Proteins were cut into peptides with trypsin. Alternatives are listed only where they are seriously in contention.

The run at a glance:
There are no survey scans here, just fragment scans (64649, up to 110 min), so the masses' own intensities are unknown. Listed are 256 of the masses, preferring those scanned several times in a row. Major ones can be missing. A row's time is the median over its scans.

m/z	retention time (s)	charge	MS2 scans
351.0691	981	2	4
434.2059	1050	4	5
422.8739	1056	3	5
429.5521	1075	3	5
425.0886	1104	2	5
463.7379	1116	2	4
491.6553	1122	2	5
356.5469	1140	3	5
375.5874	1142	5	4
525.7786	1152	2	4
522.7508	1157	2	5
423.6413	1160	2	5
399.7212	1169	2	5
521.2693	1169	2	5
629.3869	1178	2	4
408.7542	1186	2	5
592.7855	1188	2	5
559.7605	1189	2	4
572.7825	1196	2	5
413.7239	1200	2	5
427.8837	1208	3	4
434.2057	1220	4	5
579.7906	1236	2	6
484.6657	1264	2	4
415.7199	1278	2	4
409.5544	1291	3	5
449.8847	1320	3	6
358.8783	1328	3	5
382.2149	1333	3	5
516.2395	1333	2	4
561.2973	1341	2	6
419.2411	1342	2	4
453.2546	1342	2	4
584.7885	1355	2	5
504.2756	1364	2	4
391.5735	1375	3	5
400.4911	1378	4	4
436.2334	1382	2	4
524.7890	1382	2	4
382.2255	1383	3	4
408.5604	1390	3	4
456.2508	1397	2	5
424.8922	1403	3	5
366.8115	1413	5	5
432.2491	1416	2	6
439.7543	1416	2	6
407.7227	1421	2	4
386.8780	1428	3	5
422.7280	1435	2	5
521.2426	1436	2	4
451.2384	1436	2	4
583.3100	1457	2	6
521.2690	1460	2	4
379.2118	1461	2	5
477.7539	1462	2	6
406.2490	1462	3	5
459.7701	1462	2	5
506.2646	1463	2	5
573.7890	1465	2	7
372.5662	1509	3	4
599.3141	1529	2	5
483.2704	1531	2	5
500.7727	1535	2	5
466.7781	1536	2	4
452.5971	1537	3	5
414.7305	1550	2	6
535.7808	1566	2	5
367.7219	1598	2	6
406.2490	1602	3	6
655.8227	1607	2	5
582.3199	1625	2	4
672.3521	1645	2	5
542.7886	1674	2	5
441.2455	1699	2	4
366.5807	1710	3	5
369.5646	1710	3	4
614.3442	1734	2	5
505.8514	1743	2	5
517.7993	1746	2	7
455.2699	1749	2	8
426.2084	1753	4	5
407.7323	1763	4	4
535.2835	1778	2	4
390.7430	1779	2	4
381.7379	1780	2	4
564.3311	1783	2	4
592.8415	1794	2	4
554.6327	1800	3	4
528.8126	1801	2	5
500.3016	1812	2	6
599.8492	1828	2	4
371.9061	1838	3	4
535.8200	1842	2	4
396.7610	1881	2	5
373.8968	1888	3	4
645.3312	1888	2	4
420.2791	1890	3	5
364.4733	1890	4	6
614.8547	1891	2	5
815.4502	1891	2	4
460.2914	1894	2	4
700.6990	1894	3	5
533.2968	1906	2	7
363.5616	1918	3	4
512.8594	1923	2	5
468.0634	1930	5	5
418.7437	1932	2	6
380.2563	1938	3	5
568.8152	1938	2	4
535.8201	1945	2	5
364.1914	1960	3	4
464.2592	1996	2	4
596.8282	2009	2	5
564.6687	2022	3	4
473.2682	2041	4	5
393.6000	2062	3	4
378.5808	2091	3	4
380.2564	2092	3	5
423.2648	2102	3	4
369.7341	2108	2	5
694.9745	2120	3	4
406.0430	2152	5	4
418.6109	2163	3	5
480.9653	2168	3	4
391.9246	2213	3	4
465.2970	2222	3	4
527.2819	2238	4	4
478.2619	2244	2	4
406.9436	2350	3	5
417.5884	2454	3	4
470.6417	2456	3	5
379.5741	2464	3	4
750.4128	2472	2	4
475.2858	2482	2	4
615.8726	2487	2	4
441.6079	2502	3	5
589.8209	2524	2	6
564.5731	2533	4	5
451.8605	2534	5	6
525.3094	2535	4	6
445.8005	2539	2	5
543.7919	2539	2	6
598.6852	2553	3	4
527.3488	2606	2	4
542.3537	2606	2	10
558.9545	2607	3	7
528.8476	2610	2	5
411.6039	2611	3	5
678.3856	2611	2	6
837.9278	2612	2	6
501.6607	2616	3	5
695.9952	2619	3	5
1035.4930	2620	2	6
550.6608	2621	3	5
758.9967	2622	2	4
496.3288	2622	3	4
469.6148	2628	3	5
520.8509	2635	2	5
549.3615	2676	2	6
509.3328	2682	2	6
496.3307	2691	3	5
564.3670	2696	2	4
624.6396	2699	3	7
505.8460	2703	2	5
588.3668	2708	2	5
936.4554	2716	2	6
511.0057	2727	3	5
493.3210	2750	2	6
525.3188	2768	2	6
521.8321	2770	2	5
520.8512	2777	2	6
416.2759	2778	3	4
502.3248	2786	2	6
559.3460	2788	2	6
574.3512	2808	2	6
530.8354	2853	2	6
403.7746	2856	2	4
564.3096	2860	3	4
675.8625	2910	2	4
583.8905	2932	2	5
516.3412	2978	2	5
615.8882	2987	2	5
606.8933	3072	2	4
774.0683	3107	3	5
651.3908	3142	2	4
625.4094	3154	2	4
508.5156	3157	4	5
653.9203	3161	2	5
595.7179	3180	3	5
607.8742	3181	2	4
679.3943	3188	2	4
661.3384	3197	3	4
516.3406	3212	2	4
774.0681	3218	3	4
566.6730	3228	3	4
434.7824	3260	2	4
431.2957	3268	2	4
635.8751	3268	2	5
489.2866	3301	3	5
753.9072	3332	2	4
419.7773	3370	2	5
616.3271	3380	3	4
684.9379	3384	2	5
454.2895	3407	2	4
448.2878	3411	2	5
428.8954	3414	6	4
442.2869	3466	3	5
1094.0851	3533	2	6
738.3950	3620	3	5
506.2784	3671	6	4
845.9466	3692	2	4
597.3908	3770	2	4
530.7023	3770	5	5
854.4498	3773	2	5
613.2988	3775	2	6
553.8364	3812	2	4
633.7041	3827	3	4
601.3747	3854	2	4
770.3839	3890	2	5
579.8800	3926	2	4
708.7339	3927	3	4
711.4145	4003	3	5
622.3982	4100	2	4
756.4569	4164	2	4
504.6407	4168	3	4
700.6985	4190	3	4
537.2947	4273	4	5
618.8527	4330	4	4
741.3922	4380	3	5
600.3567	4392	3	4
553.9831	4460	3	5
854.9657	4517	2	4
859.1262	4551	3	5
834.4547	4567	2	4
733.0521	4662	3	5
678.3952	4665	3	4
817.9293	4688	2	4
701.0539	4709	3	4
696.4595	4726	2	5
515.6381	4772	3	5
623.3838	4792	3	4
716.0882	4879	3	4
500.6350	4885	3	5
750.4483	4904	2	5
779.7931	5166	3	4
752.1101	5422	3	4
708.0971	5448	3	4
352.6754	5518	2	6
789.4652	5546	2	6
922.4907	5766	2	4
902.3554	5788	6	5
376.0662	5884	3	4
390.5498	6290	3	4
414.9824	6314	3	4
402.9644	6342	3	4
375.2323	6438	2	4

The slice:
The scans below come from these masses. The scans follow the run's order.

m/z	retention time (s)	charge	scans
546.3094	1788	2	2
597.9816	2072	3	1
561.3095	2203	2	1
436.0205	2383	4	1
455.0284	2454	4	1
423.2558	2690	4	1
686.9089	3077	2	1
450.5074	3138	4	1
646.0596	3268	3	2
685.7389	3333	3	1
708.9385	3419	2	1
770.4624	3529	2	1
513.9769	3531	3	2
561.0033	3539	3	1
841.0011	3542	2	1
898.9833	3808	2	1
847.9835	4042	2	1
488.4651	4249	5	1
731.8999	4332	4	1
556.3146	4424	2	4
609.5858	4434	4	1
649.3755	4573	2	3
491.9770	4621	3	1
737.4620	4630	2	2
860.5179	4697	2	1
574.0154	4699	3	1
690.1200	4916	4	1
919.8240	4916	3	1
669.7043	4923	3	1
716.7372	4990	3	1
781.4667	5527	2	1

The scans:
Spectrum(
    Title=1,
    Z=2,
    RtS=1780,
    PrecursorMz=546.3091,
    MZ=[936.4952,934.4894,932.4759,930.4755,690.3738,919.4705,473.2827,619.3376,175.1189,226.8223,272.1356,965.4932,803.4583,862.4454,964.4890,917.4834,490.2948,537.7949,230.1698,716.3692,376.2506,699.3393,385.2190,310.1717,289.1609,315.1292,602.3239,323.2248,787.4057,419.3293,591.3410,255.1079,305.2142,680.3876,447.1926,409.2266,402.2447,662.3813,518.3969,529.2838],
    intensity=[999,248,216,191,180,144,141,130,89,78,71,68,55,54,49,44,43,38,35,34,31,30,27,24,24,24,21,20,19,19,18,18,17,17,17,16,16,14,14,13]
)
First choice: [+304.2071]-ANEAINR [99%]
Labelled peaks: {"175.1189": "y1", "289.1609": "y2", "402.2447": "y3", "473.2827": "y4", "602.3239": "y5", "716.3692": "y6", "376.2506": "b1", "490.2948": "b2", "619.3376": "b3", "690.3738": "b4", "803.4583": "b5", "272.1356": "y2-NH3", "385.2190": "y3-NH3", "699.3393": "y6-NH3", "591.3410": "a3", "662.3813": "a4", "537.7949": "precursor-NH3²⁺", "315.1292": "internal NEA", "305.2142": "tag ion"}

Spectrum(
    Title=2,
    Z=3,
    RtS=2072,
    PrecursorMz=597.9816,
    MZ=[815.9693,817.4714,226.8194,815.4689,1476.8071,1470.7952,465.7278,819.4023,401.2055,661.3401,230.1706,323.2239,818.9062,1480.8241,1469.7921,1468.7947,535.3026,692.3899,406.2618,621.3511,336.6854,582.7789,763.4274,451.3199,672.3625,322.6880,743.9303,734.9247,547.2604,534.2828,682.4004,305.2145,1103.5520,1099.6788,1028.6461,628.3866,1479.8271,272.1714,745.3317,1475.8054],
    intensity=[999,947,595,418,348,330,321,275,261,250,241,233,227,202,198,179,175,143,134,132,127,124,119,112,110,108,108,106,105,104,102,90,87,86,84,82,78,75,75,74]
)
First choice: [+304.2071]-ETHEEYALSRPR [90%] / [+304.2071]-TEHEEYALSRPR [10%]
The order of two neighbouring residues is in doubt.
Labelled peaks under the best match: {"272.1714": "y2", "628.3866": "y5", "535.3026": "b2", "672.3625": "b3", "336.6854": "b3²⁺", "401.2055": "b4²⁺", "465.7278": "b5²⁺", "547.2604": "b6²⁺", "582.7789": "b7²⁺", "682.4004": "y6-NH3", "1103.5520": "y9-NH3", "406.2618": "a1", "305.2145": "tag ion"}

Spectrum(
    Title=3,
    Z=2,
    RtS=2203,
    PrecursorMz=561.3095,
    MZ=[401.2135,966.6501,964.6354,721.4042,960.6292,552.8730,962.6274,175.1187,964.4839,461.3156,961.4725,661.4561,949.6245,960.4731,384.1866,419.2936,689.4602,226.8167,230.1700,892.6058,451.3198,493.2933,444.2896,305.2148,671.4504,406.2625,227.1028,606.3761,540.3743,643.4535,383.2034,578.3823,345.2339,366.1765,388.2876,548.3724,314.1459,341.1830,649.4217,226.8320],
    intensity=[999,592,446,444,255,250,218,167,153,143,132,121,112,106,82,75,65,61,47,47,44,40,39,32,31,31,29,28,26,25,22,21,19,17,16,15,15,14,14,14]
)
First choice: [+304.2071]-TSIDPER [95%]
Labelled peaks: {"175.1187": "y1", "401.2135": "y3", "406.2625": "b1", "493.2933": "b2", "606.3761": "b3", "721.4042": "b4", "383.2034": "y3-H2O", "384.1866": "y3-NH3", "578.3823": "a3", "305.2148": "tag ion"}

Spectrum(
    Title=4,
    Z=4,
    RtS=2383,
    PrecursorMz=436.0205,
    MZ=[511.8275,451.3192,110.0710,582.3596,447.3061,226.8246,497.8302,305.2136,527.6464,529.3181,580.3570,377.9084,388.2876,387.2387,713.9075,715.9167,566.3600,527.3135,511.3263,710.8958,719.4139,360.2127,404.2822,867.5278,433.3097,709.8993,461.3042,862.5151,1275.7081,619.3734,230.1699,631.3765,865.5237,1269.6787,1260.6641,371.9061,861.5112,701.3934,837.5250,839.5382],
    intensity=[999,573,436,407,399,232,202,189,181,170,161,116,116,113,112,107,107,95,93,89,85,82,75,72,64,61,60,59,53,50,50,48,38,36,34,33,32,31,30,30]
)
First choice: [+304.2071]-VGK[+304.2071]EHMK[+304.2071] [99%]
Labelled peaks: {"451.3192": "y1", "582.3596": "y2", "719.4139": "y3", "360.2127": "y3²⁺", "404.2822": "b1", "461.3042": "b2", "447.3061": "b3²⁺", "511.8275": "b4²⁺", "580.3570": "b5²⁺", "387.2387": "b5³⁺", "433.3097": "a2", "619.3734": "internal GK[+304.2071]E", "110.0710": "H immonium", "305.2136": "tag ion"}

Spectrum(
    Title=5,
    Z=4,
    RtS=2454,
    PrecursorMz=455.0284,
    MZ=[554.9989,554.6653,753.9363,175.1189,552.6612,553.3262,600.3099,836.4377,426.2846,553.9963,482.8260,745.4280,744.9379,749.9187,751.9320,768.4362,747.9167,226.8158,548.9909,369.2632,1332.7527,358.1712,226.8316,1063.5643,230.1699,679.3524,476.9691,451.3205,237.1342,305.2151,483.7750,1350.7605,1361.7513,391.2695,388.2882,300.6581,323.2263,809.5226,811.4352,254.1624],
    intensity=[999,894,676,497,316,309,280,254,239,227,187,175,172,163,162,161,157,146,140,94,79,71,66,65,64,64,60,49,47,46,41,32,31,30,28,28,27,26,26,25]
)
First choice: [+304.2071]-K[+304.2071]NLPRPNVDR [98%]
Labelled peaks: {"175.1189": "y1", "600.3099": "y5", "300.6581": "y5²⁺", "483.7750": "y8²⁺", "369.2632": "b1²⁺", "426.2846": "b2²⁺", "482.8260": "b3²⁺", "476.9691": "b7³⁺", "836.4377": "y7-NH3", "1063.5643": "y9-NH3", "679.3524": "internal PRPNVD", "305.2151": "tag ion"}

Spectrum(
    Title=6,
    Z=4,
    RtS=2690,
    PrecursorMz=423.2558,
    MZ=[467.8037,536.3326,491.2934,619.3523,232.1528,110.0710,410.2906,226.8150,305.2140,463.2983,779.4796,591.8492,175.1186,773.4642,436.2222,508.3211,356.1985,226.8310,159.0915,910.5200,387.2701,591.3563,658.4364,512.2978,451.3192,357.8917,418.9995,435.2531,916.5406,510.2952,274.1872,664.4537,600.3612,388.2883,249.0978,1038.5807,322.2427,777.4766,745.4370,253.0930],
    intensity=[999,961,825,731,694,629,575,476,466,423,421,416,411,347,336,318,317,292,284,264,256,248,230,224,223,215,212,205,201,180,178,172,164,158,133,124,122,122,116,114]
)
First choice: [+304.2071]-WQHDK[+304.2071]IVR [99%]
Labelled peaks: {"175.1186": "y1", "274.1872": "y2", "387.2701": "y3", "410.2906": "y4²⁺", "467.8037": "y5²⁺", "536.3326": "y6²⁺", "357.8917": "y6³⁺", "600.3612": "y7²⁺", "491.2934": "b1", "619.3523": "b2", "436.2222": "b4²⁺", "435.2531": "b5³⁺", "591.8492": "y7-NH3²⁺", "463.2983": "a1", "591.3563": "a2", "418.9995": "precursor-NH3⁴⁺", "253.0930": "internal HD", "110.0710": "H immonium", "159.0915": "W immonium", "305.2140": "tag ion"}

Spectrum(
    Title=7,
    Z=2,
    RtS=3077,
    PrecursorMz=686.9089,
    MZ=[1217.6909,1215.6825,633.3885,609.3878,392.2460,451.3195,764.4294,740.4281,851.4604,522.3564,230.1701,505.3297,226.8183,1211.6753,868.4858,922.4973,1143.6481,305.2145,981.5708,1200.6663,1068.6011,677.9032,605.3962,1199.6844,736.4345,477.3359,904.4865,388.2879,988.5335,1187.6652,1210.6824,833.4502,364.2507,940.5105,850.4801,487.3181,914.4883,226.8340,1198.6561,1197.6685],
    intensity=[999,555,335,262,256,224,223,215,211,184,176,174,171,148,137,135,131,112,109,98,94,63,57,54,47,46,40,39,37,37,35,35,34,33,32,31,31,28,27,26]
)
First choice: [+304.2071]-SLQMSAK[+304.2071] [99%]
Labelled peaks: {"451.3195": "y1", "522.3564": "y2", "609.3878": "y3", "740.4281": "y4", "868.4858": "y5", "981.5708": "y6", "392.2460": "b1", "505.3297": "b2", "633.3885": "b3", "764.4294": "b4", "851.4604": "b5", "922.4973": "b6", "850.4801": "y5-H2O", "487.3181": "b2-H2O", "833.4502": "b5-H2O", "904.4865": "b6-H2O", "364.2507": "a1", "477.3359": "a2", "605.3962": "a3", "736.4345": "a4", "677.9032": "precursor-H2O²⁺", "305.2145": "tag ion"}

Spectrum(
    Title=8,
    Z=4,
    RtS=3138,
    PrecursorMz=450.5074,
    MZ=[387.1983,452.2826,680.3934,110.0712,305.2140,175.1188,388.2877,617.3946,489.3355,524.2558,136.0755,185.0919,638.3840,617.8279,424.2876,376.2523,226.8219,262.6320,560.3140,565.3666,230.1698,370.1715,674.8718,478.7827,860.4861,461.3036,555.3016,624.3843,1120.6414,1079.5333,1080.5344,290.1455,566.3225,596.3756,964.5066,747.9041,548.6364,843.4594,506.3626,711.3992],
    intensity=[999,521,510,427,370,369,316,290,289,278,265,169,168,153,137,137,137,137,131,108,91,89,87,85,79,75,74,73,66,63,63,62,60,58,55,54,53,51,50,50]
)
First choice: [+304.2071]-FIDYK[+304.2071]HPDR [99%]
Labelled peaks: {"175.1188": "y1", "290.1455": "y2", "387.1983": "y3", "524.2558": "y4", "262.6320": "y4²⁺", "478.7827": "y5²⁺", "560.3140": "y6²⁺", "617.8279": "y7²⁺", "452.2826": "b1", "565.3666": "b2", "680.3934": "b3", "843.4594": "b4", "638.3840": "b5²⁺", "370.1715": "y3-NH3", "424.2876": "a1", "596.3756": "internal YK[+304.2071]", "711.3992": "internal DYK[+304.2071]", "110.0712": "H immonium", "136.0755": "Y immonium", "305.2140": "tag ion"}

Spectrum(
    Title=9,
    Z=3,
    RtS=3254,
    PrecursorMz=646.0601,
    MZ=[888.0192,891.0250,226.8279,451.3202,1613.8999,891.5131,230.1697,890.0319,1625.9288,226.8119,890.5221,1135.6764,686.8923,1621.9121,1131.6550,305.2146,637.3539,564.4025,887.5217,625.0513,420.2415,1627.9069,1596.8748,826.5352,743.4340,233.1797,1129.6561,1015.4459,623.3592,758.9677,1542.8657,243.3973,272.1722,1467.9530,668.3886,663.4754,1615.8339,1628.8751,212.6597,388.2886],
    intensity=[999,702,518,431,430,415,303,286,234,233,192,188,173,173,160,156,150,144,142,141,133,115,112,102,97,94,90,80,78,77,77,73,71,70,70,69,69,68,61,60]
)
First choice: [+304.2071]-DGNSK[+304.2071]YVLK[+304.2071] [85%]
Labelled peaks: {"451.3202": "y1", "564.4025": "y2", "663.4754": "y3", "826.5352": "y4", "758.9677": "y8²⁺", "420.2415": "b1", "637.3539": "b6²⁺", "686.8923": "b7²⁺", "743.4340": "b8²⁺", "305.2146": "tag ion"}

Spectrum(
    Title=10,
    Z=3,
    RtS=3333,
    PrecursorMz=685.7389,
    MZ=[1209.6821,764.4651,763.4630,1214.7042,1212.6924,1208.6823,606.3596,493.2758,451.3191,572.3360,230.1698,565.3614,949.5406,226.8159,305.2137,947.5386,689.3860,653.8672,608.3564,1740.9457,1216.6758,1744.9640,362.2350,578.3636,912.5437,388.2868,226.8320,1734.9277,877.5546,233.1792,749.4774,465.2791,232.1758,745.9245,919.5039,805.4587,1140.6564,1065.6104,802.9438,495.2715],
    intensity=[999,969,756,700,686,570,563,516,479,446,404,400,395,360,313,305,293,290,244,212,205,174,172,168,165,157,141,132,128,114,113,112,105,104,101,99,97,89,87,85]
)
First choice: [+304.2071]-K[+304.2071]AGYDYALNK[+304.2071] [99%]
Labelled peaks: {"451.3191": "y1", "565.3614": "y2", "749.4774": "y4", "912.5437": "y5", "572.3360": "b5²⁺", "653.8672": "b6²⁺", "689.3860": "b7²⁺", "745.9245": "b8²⁺", "802.9438": "b9²⁺", "305.2137": "tag ion"}

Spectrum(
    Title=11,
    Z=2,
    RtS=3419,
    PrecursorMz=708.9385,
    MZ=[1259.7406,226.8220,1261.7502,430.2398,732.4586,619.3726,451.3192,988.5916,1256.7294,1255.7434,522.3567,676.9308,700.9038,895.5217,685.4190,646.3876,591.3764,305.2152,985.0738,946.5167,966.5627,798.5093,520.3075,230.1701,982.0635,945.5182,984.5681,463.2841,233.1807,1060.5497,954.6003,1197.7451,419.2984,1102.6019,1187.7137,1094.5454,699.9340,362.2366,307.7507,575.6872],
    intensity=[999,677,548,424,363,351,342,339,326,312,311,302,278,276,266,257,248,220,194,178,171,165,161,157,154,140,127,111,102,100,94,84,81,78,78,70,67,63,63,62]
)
First choice: [+304.2071]-GTGVLYAK[+304.2071] [99%]
Labelled peaks: {"451.3192": "y1", "522.3567": "y2", "685.4190": "y3", "798.5093": "y4", "954.6003": "y6", "362.2366": "b1", "463.2841": "b2", "520.3075": "b3", "619.3726": "b4", "732.4586": "b5", "895.5217": "b6", "966.5627": "b7", "591.3764": "a4", "699.9340": "precursor-H2O²⁺", "305.2152": "tag ion"}

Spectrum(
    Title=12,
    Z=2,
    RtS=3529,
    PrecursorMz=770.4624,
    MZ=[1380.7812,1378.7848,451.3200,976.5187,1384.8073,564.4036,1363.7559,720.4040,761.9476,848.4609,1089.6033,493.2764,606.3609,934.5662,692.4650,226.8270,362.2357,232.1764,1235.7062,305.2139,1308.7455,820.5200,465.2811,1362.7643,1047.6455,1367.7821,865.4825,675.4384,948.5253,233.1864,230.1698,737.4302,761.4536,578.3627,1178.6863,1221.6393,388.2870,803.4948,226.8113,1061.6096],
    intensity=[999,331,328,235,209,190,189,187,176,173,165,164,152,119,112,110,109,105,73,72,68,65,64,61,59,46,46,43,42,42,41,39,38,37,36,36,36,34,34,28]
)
First choice: [+304.2071]-GMLNQQLK[+304.2071] [99%]
Labelled peaks: {"451.3200": "y1", "564.4036": "y2", "692.4650": "y3", "820.5200": "y4", "934.5662": "y5", "1047.6455": "y6", "1178.6863": "y7", "362.2357": "b1", "493.2764": "b2", "606.3609": "b3", "720.4040": "b4", "848.4609": "b5", "976.5187": "b6", "1089.6033": "b7", "675.4384": "y3-NH3", "803.4948": "y4-NH3", "465.2811": "a2", "578.3627": "a3", "948.5253": "a6", "1061.6096": "a7", "761.4536": "precursor-H2O²⁺", "761.9476": "precursor-NH3²⁺", "305.2139": "tag ion"}

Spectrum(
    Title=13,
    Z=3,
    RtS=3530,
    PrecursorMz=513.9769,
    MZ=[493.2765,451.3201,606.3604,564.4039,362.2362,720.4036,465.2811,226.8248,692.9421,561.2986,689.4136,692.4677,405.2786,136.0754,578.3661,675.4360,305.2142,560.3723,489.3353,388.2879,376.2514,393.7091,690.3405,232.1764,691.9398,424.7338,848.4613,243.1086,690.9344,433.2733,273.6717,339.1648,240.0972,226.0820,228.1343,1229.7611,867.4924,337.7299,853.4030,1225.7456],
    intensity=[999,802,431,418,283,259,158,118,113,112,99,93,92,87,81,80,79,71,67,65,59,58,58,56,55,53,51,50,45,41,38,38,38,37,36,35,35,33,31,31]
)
Same neutral mass as scan 12, at another charge and at about the same time. Shared peaks include that scan's b1, b2, b3, b4, b5, y1, y2 and y3.
First choice: [+304.2071]-GMLNQQLK[+304.2071] [99%]
Labelled peaks: {"451.3201": "y1", "564.4039": "y2", "692.4677": "y3", "362.2362": "b1", "493.2765": "b2", "606.3604": "b3", "720.4036": "b4", "848.4613": "b5", "675.4360": "y3-NH3", "465.2811": "a2", "578.3661": "a3", "228.1343": "internal LN", "243.1086": "internal NQ", "305.2142": "tag ion"}
Another precursor seems to contribute: [+304.2071]-AIAEYESEVAR, 3+, precursor 514.61. Ions: b2 489.3353, b3 560.3723, y5 561.2986, b4 689.4136, y6 690.3405, y7 853.4030

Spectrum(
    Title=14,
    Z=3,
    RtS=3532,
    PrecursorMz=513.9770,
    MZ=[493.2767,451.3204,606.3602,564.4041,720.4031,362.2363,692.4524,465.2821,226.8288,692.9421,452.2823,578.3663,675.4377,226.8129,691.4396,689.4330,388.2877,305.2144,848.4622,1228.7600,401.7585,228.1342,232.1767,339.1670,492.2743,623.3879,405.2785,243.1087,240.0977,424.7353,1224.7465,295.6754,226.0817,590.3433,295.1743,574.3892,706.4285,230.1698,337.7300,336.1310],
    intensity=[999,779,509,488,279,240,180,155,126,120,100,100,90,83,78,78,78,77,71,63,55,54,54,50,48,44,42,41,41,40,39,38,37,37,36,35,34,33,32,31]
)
The same precursor as scan 13 and at about the same time. The peaks in common include scan 13's b1, b2, b3, b4, b5, y1 and y2.
First choice: [+304.2071]-GMLNQQLK[+304.2071] [99%]
Labelled peaks: {"451.3204": "y1", "564.4041": "y2", "362.2363": "b1", "493.2767": "b2", "606.3602": "b3", "720.4031": "b4", "848.4622": "b5", "675.4377": "y3-NH3", "465.2821": "a2", "578.3663": "a3", "228.1342": "internal LN", "243.1087": "internal NQ", "305.2144": "tag ion"}

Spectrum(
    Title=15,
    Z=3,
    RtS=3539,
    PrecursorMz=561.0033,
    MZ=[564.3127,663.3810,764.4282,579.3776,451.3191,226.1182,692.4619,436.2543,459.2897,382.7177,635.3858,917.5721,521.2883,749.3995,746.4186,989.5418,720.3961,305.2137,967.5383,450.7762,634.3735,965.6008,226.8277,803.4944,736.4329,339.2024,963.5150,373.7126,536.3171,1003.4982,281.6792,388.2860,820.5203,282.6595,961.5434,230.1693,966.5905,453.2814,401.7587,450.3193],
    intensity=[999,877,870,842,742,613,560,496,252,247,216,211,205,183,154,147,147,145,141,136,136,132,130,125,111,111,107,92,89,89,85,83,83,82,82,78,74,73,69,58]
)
First choice: [+304.2071]-MQVTPQIQK[+304.2071] [99%]
Labelled peaks: {"451.3191": "y1", "579.3776": "y2", "692.4619": "y3", "820.5203": "y4", "917.5721": "y5", "459.2897": "y5²⁺", "436.2543": "b1", "564.3127": "b2", "663.3810": "b3", "764.4282": "b4", "989.5418": "b6", "281.6792": "y2-NH3²⁺", "803.4944": "y4-NH3", "450.7762": "y5-NH3²⁺", "746.4186": "b4-H2O", "536.3171": "a2", "635.3858": "a3", "736.4329": "a4", "961.5434": "a6", "226.1182": "internal PQ", "339.2024": "internal PQI", "305.2137": "tag ion"}

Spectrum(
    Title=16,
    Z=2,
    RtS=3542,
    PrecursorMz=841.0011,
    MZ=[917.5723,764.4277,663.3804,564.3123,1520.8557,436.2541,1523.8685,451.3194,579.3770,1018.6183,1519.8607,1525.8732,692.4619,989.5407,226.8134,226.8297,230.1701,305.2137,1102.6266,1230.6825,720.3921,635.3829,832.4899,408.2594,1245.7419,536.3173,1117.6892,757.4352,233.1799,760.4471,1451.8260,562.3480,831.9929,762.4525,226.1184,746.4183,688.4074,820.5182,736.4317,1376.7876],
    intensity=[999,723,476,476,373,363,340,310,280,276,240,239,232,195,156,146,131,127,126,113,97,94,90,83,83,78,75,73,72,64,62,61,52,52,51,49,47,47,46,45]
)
The same neutral mass as scan 15, at another charge and at about the same time. Recurring here: that scan's b3, b4, b6, y1, y2, y3, y4 and y5.
First choice: [+304.2071]-MQVTPQIQK[+304.2071] [99%]
Labelled peaks: {"451.3194": "y1", "579.3770": "y2", "692.4619": "y3", "820.5182": "y4", "917.5723": "y5", "1018.6183": "y6", "1117.6892": "y7", "1245.7419": "y8", "436.2541": "b1", "564.3123": "b2", "663.3804": "b3", "764.4277": "b4", "989.5407": "b6", "1102.6266": "b7", "1230.6825": "b8", "562.3480": "y2-NH3", "746.4183": "b4-H2O", "408.2594": "a1", "536.3173": "a2", "635.3829": "a3", "736.4317": "a4", "831.9929": "precursor-H2O²⁺", "832.4899": "precursor-NH3²⁺", "226.1184": "internal PQ", "305.2137": "tag ion"}

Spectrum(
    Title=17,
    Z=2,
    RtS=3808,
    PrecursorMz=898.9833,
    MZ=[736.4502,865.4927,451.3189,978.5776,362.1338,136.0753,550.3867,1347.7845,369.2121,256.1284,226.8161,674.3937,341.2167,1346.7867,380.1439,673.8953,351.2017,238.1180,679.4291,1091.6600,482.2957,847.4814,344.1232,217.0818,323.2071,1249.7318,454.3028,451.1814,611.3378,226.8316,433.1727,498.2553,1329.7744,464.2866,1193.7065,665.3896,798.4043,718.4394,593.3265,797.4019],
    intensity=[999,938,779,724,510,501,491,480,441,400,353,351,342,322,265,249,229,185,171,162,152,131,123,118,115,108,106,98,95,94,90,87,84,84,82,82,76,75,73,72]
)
First choice: ESYAPGTIIEGEVK[+304.2071] [99%]
Labelled peaks: {"451.3189": "y1", "550.3867": "y2", "679.4291": "y3", "736.4502": "y4", "865.4927": "y5", "978.5776": "y6", "1091.6600": "y7", "1249.7318": "y9", "1346.7867": "y10", "673.8953": "y10²⁺", "217.0818": "b2", "380.1439": "b3", "451.1814": "b4", "718.4394": "y4-H2O", "847.4814": "y5-H2O", "362.1338": "b3-H2O", "433.1727": "b4-H2O", "238.1180": "internal PGT-H2O", "256.1284": "internal PGT", "369.2121": "internal PGTI", "482.2957": "internal PGTII", "611.3378": "internal PGTIIE", "136.0753": "Y immonium", "674.3937": "y10²⁺+i", "1347.7845": "y10+i"}

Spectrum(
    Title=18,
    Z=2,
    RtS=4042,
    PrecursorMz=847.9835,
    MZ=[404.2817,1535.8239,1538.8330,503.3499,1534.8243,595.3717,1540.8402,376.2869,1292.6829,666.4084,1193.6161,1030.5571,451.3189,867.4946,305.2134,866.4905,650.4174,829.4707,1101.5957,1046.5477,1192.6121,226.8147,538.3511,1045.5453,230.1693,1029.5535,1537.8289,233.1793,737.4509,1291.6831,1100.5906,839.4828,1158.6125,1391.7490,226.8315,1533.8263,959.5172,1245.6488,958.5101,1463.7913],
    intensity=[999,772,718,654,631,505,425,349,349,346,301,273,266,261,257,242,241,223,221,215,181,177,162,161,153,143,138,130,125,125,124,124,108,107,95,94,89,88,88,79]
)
First choice: [+304.2071]-VVFSEYAGSK[+304.2071] [99%]
Labelled peaks: {"451.3189": "y1", "538.3511": "y2", "595.3717": "y3", "666.4084": "y4", "829.4707": "y5", "958.5101": "y6", "1045.5453": "y7", "1192.6121": "y8", "1291.6831": "y9", "404.2817": "b1", "503.3499": "b2", "650.4174": "b3", "737.4509": "b4", "866.4905": "b5", "1029.5535": "b6", "1100.5906": "b7", "376.2869": "a1", "305.2134": "tag ion", "867.4946": "b5+i", "959.5172": "y6+i"}

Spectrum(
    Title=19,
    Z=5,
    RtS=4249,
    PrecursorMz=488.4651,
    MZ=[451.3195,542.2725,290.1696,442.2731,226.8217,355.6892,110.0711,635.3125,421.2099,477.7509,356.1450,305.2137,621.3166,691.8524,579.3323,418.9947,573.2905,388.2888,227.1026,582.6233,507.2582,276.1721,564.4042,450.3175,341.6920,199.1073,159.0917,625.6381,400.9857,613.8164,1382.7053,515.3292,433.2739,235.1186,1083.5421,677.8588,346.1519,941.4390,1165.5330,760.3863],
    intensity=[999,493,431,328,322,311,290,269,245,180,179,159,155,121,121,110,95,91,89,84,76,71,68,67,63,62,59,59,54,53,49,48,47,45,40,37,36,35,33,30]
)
First choice: [+304.2071]-HHMMLEWIHPEELK[+304.2071] [99%]
Labelled peaks: {"451.3195": "y1", "564.4042": "y2", "442.2731": "b1", "579.3323": "b2", "290.1696": "b2²⁺", "355.6892": "b3²⁺", "421.2099": "b4²⁺", "477.7509": "b5²⁺", "1083.5421": "b6", "542.2725": "b6²⁺", "635.3125": "b7²⁺", "1382.7053": "b8", "691.8524": "b8²⁺", "760.3863": "b9²⁺", "507.2582": "b9³⁺", "582.6233": "b11³⁺", "625.6381": "b12³⁺", "199.1073": "internal PE-CO", "227.1026": "internal PE", "235.1186": "internal HP", "356.1450": "internal PEE", "110.0711": "H immonium", "159.0917": "W immonium", "305.2137": "tag ion"}

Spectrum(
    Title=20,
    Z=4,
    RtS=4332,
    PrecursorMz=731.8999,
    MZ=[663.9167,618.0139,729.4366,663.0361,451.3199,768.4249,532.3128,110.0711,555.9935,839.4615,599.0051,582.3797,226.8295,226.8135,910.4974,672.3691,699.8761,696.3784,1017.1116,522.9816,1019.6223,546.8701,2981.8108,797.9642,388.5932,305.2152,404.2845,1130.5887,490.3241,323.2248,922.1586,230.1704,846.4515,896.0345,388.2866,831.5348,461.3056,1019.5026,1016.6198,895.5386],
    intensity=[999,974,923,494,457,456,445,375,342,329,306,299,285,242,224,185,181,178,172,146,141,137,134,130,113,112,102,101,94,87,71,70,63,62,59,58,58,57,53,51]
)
First choice: [+304.2071]-LK[+304.2071]ELAYMHAEGYAAGEMK[+304.2071] [99%]
Labelled peaks: {"451.3199": "y1", "768.4249": "y4", "839.4615": "y5", "910.4974": "y6", "1130.5887": "y8", "490.3241": "b3²⁺", "546.8701": "b4²⁺", "582.3797": "b5²⁺", "663.9167": "b6²⁺", "729.4366": "b7²⁺", "797.9642": "b8²⁺", "532.3128": "b8³⁺", "555.9935": "b9³⁺", "599.0051": "b10³⁺", "618.0139": "b11³⁺", "672.3691": "b12³⁺", "110.0711": "H immonium", "305.2152": "tag ion"}

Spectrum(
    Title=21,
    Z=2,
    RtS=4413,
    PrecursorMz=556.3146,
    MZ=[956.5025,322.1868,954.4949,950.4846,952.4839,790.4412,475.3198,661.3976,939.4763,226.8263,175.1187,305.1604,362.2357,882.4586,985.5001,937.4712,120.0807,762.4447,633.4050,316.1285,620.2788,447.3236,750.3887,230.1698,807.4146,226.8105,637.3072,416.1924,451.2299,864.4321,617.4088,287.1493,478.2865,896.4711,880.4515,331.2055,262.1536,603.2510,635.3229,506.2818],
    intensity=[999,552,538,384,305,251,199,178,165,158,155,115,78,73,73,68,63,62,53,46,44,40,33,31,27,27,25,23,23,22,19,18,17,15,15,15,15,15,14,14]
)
First choice: unidentified

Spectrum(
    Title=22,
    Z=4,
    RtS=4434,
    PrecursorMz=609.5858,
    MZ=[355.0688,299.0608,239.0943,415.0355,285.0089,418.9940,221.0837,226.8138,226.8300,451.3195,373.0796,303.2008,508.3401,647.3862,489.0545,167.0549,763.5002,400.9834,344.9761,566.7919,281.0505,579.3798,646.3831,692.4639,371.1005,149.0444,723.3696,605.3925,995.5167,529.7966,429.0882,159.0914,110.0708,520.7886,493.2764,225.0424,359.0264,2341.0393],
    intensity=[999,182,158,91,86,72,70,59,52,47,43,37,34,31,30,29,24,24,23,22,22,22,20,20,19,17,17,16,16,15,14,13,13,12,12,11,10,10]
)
First choice: [+304.2071]-GMPLYEHIAELNGTPGK[+304.2071] [90%]
Labelled peaks: {"451.3195": "y1", "508.3401": "y2", "605.3925": "y3", "303.2008": "y3²⁺", "493.2764": "b2", "995.5167": "b6", "566.7919": "b7²⁺", "723.3696": "b10²⁺", "110.0708": "H immonium"}

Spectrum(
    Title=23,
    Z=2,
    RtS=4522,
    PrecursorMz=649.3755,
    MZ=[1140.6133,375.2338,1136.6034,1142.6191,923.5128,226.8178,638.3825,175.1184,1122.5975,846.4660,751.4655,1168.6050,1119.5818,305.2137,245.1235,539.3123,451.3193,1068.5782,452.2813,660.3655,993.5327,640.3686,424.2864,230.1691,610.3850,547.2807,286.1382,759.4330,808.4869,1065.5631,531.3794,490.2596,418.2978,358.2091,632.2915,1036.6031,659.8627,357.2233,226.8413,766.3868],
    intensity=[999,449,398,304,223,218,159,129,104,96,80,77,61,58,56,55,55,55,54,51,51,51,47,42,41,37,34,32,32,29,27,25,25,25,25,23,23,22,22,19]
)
First choice: [+304.2071]-FSVIGDLSR [99%]
Labelled peaks: {"175.1184": "y1", "375.2338": "y3", "490.2596": "y4", "547.2807": "y5", "660.3655": "y6", "759.4330": "y7", "846.4660": "y8", "452.2813": "b1", "539.3123": "b2", "638.3825": "b3", "751.4655": "b4", "808.4869": "b5", "923.5128": "b6", "1036.6031": "b7", "245.1235": "y2-NH3", "357.2233": "y3-H2O", "358.2091": "y3-NH3", "424.2864": "a1", "610.3850": "a3", "640.3686": "precursor-H2O²⁺", "286.1382": "internal IGD", "305.2137": "tag ion"}

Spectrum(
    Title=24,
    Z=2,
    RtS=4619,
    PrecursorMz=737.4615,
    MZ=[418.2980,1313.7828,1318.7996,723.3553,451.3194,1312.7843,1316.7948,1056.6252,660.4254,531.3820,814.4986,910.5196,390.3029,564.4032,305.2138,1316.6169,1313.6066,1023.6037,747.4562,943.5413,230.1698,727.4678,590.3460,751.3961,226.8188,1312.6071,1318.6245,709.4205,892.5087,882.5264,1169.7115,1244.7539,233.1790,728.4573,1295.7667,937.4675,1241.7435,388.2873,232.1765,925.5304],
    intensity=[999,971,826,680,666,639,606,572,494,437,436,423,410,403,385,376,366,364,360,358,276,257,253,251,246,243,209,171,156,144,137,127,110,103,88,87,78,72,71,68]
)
First choice: [+304.2071]-IIESYLK[+304.2071] [99%]
Labelled peaks: {"451.3194": "y1", "564.4032": "y2", "727.4678": "y3", "814.4986": "y4", "943.5413": "y5", "1056.6252": "y6", "418.2980": "b1", "531.3820": "b2", "660.4254": "b3", "747.4562": "b4", "910.5196": "b5", "1023.6037": "b6", "925.5304": "y5-H2O", "892.5087": "b5-H2O", "390.3029": "a1", "882.5264": "a5", "728.4573": "precursor-H2O²⁺", "305.2138": "tag ion"}

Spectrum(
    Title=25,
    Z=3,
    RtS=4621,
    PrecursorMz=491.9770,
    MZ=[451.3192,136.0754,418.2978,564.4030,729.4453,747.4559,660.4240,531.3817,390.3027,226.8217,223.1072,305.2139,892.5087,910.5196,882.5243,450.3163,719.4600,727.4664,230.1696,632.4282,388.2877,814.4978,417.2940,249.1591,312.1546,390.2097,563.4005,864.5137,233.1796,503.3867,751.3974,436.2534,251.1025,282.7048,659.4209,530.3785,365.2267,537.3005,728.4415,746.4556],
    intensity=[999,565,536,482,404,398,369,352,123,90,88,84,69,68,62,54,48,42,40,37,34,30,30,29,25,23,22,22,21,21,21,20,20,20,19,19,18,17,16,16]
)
Same neutral mass as scan 24, in a different charge state and at about the same time. Shared peaks include scan 24's b2, b3, b4, b5, y1, y2, y3 and y4.
First choice: [+304.2071]-IIESYLK[+304.2071] [99%]
Labelled peaks: {"451.3192": "y1", "564.4030": "y2", "282.7048": "y2²⁺", "727.4664": "y3", "814.4978": "y4", "418.2978": "b1", "531.3817": "b2", "660.4240": "b3", "747.4559": "b4", "910.5196": "b5", "729.4453": "b4-H2O", "892.5087": "b5-H2O", "390.3027": "a1", "503.3867": "a2", "632.4282": "a3", "719.4600": "a4", "882.5243": "a5", "223.1072": "internal SY-CO", "251.1025": "internal SY", "136.0754": "Y immonium", "305.2139": "tag ion"}

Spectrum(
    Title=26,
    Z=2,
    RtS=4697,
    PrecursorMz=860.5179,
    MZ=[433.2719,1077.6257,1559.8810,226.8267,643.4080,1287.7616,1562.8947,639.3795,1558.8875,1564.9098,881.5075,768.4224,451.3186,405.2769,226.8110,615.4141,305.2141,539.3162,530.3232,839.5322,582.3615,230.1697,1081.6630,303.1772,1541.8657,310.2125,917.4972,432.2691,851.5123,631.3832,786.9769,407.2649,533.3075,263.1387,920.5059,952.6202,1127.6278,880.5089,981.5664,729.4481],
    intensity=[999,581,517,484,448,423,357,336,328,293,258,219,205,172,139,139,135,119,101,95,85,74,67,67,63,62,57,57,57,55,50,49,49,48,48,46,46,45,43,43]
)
First choice: [+304.2071]-QPLPVLEGMK[+304.2071] [99%]
Labelled peaks: {"451.3186": "y1", "582.3615": "y2", "639.3795": "y3", "768.4224": "y4", "881.5075": "y5", "1077.6257": "y7", "539.3162": "y7²⁺", "1287.7616": "y9", "433.2719": "b1", "530.3232": "b2", "643.4080": "b3", "839.5322": "b5", "952.6202": "b6", "1081.6630": "b7", "405.2769": "a1", "615.4141": "a3", "851.5123": "precursor-H2O²⁺", "310.2125": "internal LPV", "407.2649": "internal PLPV", "305.2141": "tag ion"}

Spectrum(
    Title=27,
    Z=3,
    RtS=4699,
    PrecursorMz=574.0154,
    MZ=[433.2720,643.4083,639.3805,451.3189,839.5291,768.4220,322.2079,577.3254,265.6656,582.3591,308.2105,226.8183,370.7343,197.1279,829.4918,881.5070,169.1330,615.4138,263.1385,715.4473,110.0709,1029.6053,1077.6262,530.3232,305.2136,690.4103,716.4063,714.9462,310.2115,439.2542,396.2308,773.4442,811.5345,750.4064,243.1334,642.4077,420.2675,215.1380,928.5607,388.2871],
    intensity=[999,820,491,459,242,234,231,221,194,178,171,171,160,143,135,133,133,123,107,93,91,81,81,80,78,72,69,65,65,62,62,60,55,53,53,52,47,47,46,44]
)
The same neutral mass as scan 26, at another charge and at about the same time. The peaks in common include scan 26's b3, b5, y1, y2, y3, y4, y5 and y7.
First choice: [+304.2071]-QPLPVLEGMK[+304.2071] [99%]
Labelled peaks: {"451.3189": "y1", "582.3591": "y2", "639.3805": "y3", "768.4220": "y4", "881.5070": "y5", "1077.6262": "y7", "433.2720": "b1", "530.3232": "b2", "643.4083": "b3", "839.5291": "b5", "750.4064": "y4-H2O", "615.4138": "a3", "811.5345": "a5", "169.1330": "internal PV-CO", "197.1279": "internal PV", "215.1380": "internal LE-CO", "243.1334": "internal LE", "310.2115": "internal LPV", "439.2542": "internal PVLE", "305.2136": "tag ion"}

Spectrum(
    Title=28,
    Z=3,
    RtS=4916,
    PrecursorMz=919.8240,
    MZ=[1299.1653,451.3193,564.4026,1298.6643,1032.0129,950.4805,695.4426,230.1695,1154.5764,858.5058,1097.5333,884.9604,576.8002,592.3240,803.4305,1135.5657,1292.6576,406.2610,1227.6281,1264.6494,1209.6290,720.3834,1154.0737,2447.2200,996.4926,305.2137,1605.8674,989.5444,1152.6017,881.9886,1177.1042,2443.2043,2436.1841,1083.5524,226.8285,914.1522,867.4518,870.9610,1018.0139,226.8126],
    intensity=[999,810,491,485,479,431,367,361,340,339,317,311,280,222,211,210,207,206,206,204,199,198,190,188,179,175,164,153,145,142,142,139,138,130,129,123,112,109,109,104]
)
First choice: [+304.2071]-TGEQFERPVTVGYMYMLK[+304.2071] [99%]
Labelled peaks: {"451.3193": "y1", "564.4026": "y2", "695.4426": "y3", "858.5058": "y4", "989.5444": "y5", "1209.6290": "y7", "406.2610": "b1", "592.3240": "b3", "720.3834": "b4", "867.4518": "b5", "996.4926": "b6", "1152.6017": "b7", "576.8002": "b7²⁺", "803.4305": "b12²⁺", "884.9604": "b13²⁺", "950.4805": "b14²⁺", "1032.0129": "b15²⁺", "1097.5333": "b16²⁺", "1154.0737": "b17²⁺", "1135.5657": "b7-NH3", "914.1522": "precursor-NH3³⁺", "305.2137": "tag ion", "1154.5764": "b17²⁺+i"}

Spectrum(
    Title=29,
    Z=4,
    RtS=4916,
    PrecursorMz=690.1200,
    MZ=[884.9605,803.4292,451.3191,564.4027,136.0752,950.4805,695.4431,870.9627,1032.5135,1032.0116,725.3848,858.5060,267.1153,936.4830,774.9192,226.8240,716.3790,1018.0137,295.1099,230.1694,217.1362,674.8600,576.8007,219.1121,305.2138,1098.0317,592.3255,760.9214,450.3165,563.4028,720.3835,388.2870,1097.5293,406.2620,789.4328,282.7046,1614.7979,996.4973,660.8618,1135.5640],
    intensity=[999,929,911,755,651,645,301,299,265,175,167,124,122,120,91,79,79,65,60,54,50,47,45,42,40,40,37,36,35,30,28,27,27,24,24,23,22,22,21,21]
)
Same neutral mass as scan 28, in a different charge state and at about the same time. Recurring here: that scan's b13²⁺, b14²⁺, b15²⁺, b16²⁺, y1, y2, y3 and y4.
First choice: [+304.2071]-TGEQFERPVTVGYMYMLK[+304.2071] [99%]
Labelled peaks: {"451.3191": "y1", "564.4027": "y2", "282.7046": "y2²⁺", "695.4431": "y3", "858.5060": "y4", "406.2620": "b1", "592.3255": "b3", "720.3835": "b4", "996.4973": "b6", "576.8007": "b7²⁺", "674.8600": "b9²⁺", "725.3848": "b10²⁺", "774.9192": "b11²⁺", "803.4292": "b12²⁺", "884.9605": "b13²⁺", "950.4805": "b14²⁺", "1032.0116": "b15²⁺", "1097.5293": "b16²⁺", "1135.5640": "b7-NH3", "716.3790": "b10-H2O²⁺", "267.1153": "internal YM-CO", "295.1099": "internal YM", "136.0752": "Y immonium", "305.2138": "tag ion", "1032.5135": "b15²⁺+i", "1098.0317": "b16²⁺+i"}

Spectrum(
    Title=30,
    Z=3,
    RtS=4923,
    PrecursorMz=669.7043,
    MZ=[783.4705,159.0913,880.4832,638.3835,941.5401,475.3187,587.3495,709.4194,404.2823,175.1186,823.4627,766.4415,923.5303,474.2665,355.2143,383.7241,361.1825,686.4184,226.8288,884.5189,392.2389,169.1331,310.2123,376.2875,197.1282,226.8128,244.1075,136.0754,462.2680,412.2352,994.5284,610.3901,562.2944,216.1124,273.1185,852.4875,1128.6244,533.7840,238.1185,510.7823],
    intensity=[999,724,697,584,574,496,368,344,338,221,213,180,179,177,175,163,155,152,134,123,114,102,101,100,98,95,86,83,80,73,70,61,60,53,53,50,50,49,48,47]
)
First choice: [+304.2071]-VAYAGGGWGTPVLLADR [99%]
Labelled peaks: {"175.1186": "y1", "361.1825": "y3", "474.2665": "y4", "587.3495": "y5", "686.4184": "y6", "783.4705": "y7", "392.2389": "y7²⁺", "884.5189": "y8", "941.5401": "y9", "404.2823": "b1", "475.3187": "b2", "638.3835": "b3", "709.4194": "b4", "766.4415": "b5", "823.4627": "b6", "880.4832": "b7", "273.1185": "y2-NH3", "383.7241": "y7-NH3²⁺", "923.5303": "y9-H2O", "462.2680": "y9-H2O²⁺", "376.2875": "a1", "610.3901": "a3", "852.4875": "a7", "169.1331": "internal PV-CO", "197.1282": "internal PV", "216.1124": "internal GW-CO", "244.1075": "internal GW", "310.2123": "internal PVL", "136.0754": "Y immonium", "159.0913": "W immonium"}

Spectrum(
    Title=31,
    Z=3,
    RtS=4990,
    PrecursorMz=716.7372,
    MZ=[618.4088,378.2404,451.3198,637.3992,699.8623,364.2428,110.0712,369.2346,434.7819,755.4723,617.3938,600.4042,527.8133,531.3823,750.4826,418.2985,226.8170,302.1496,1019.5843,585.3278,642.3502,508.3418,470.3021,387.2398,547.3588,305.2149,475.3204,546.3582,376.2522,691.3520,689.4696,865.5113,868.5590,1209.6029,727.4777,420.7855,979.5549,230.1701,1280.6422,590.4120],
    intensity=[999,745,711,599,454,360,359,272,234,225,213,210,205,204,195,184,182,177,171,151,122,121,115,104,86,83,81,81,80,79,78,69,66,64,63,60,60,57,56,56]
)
First choice: [+304.2071]-LLSHLADDNDLWK[+304.2071] [99%]
Labelled peaks: {"451.3198": "y1", "637.3992": "y2", "750.4826": "y3", "865.5113": "y4", "979.5549": "y5", "1209.6029": "y7", "1280.6422": "y8", "418.2985": "b1", "531.3823": "b2", "618.4088": "b3", "755.4723": "b4", "378.2404": "b4²⁺", "868.5590": "b5", "434.7819": "b5²⁺", "470.3021": "b6²⁺", "527.8133": "b7²⁺", "585.3278": "b8²⁺", "642.3502": "b9²⁺", "699.8623": "b10²⁺", "600.4042": "b3-H2O", "369.2346": "b4-H2O²⁺", "691.3520": "b10-NH3²⁺", "727.4777": "a4", "110.0712": "H immonium", "305.2149": "tag ion"}

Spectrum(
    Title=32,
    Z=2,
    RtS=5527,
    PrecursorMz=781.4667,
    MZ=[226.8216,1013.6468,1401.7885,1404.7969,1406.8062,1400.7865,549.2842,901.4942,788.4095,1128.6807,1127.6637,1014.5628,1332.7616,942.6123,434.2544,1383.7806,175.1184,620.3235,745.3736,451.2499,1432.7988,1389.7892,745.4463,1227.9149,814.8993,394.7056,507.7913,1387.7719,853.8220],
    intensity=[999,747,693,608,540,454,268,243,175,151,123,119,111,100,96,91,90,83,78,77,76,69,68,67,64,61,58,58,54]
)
First choice: [+304.2071]-EDAPALLLFLR [99%]
Labelled peaks: {"175.1184": "y1", "942.6123": "y8", "1013.6468": "y9", "1128.6807": "y10", "434.2544": "b1", "549.2842": "b2", "620.3235": "b3", "788.4095": "b5", "901.4942": "b6", "1127.6637": "b8"}

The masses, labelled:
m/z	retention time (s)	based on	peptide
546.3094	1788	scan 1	[+304.2071]-ANEAINR
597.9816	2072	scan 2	[+304.2071]-ETHEEYALSRPR
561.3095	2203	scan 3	[+304.2071]-TSIDPER
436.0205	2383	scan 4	[+304.2071]-VGK[+304.2071]EHMK[+304.2071]
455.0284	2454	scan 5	[+304.2071]-K[+304.2071]NLPRPNVDR
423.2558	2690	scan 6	[+304.2071]-WQHDK[+304.2071]IVR
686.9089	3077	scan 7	[+304.2071]-SLQMSAK[+304.2071]
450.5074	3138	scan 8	[+304.2071]-FIDYK[+304.2071]HPDR
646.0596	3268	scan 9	[+304.2071]-DGNSK[+304.2071]YVLK[+304.2071]
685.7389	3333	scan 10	[+304.2071]-K[+304.2071]AGYDYALNK[+304.2071]
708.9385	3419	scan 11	[+304.2071]-GTGVLYAK[+304.2071]
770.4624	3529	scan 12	[+304.2071]-GMLNQQLK[+304.2071]
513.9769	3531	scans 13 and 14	[+304.2071]-GMLNQQLK[+304.2071]
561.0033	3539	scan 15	[+304.2071]-MQVTPQIQK[+304.2071]
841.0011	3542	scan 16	[+304.2071]-MQVTPQIQK[+304.2071]
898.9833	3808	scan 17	ESYAPGTIIEGEVK[+304.2071]
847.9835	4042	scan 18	[+304.2071]-VVFSEYAGSK[+304.2071]
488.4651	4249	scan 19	[+304.2071]-HHMMLEWIHPEELK[+304.2071]
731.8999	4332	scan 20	[+304.2071]-LK[+304.2071]ELAYMHAEGYAAGEMK[+304.2071]
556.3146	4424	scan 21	no label
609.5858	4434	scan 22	[+304.2071]-GMPLYEHIAELNGTPGK[+304.2071]
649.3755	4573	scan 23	[+304.2071]-FSVIGDLSR
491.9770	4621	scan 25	[+304.2071]-IIESYLK[+304.2071]
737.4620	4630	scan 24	[+304.2071]-IIESYLK[+304.2071]
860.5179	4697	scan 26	[+304.2071]-QPLPVLEGMK[+304.2071]
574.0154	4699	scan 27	[+304.2071]-QPLPVLEGMK[+304.2071]
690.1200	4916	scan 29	[+304.2071]-TGEQFERPVTVGYMYMLK[+304.2071]
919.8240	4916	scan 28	[+304.2071]-TGEQFERPVTVGYMYMLK[+304.2071]
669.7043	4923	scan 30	[+304.2071]-VAYAGGGWGTPVLLADR
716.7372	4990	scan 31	[+304.2071]-LLSHLADDNDLWK[+304.2071]
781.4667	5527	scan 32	[+304.2071]-EDAPALLLFLR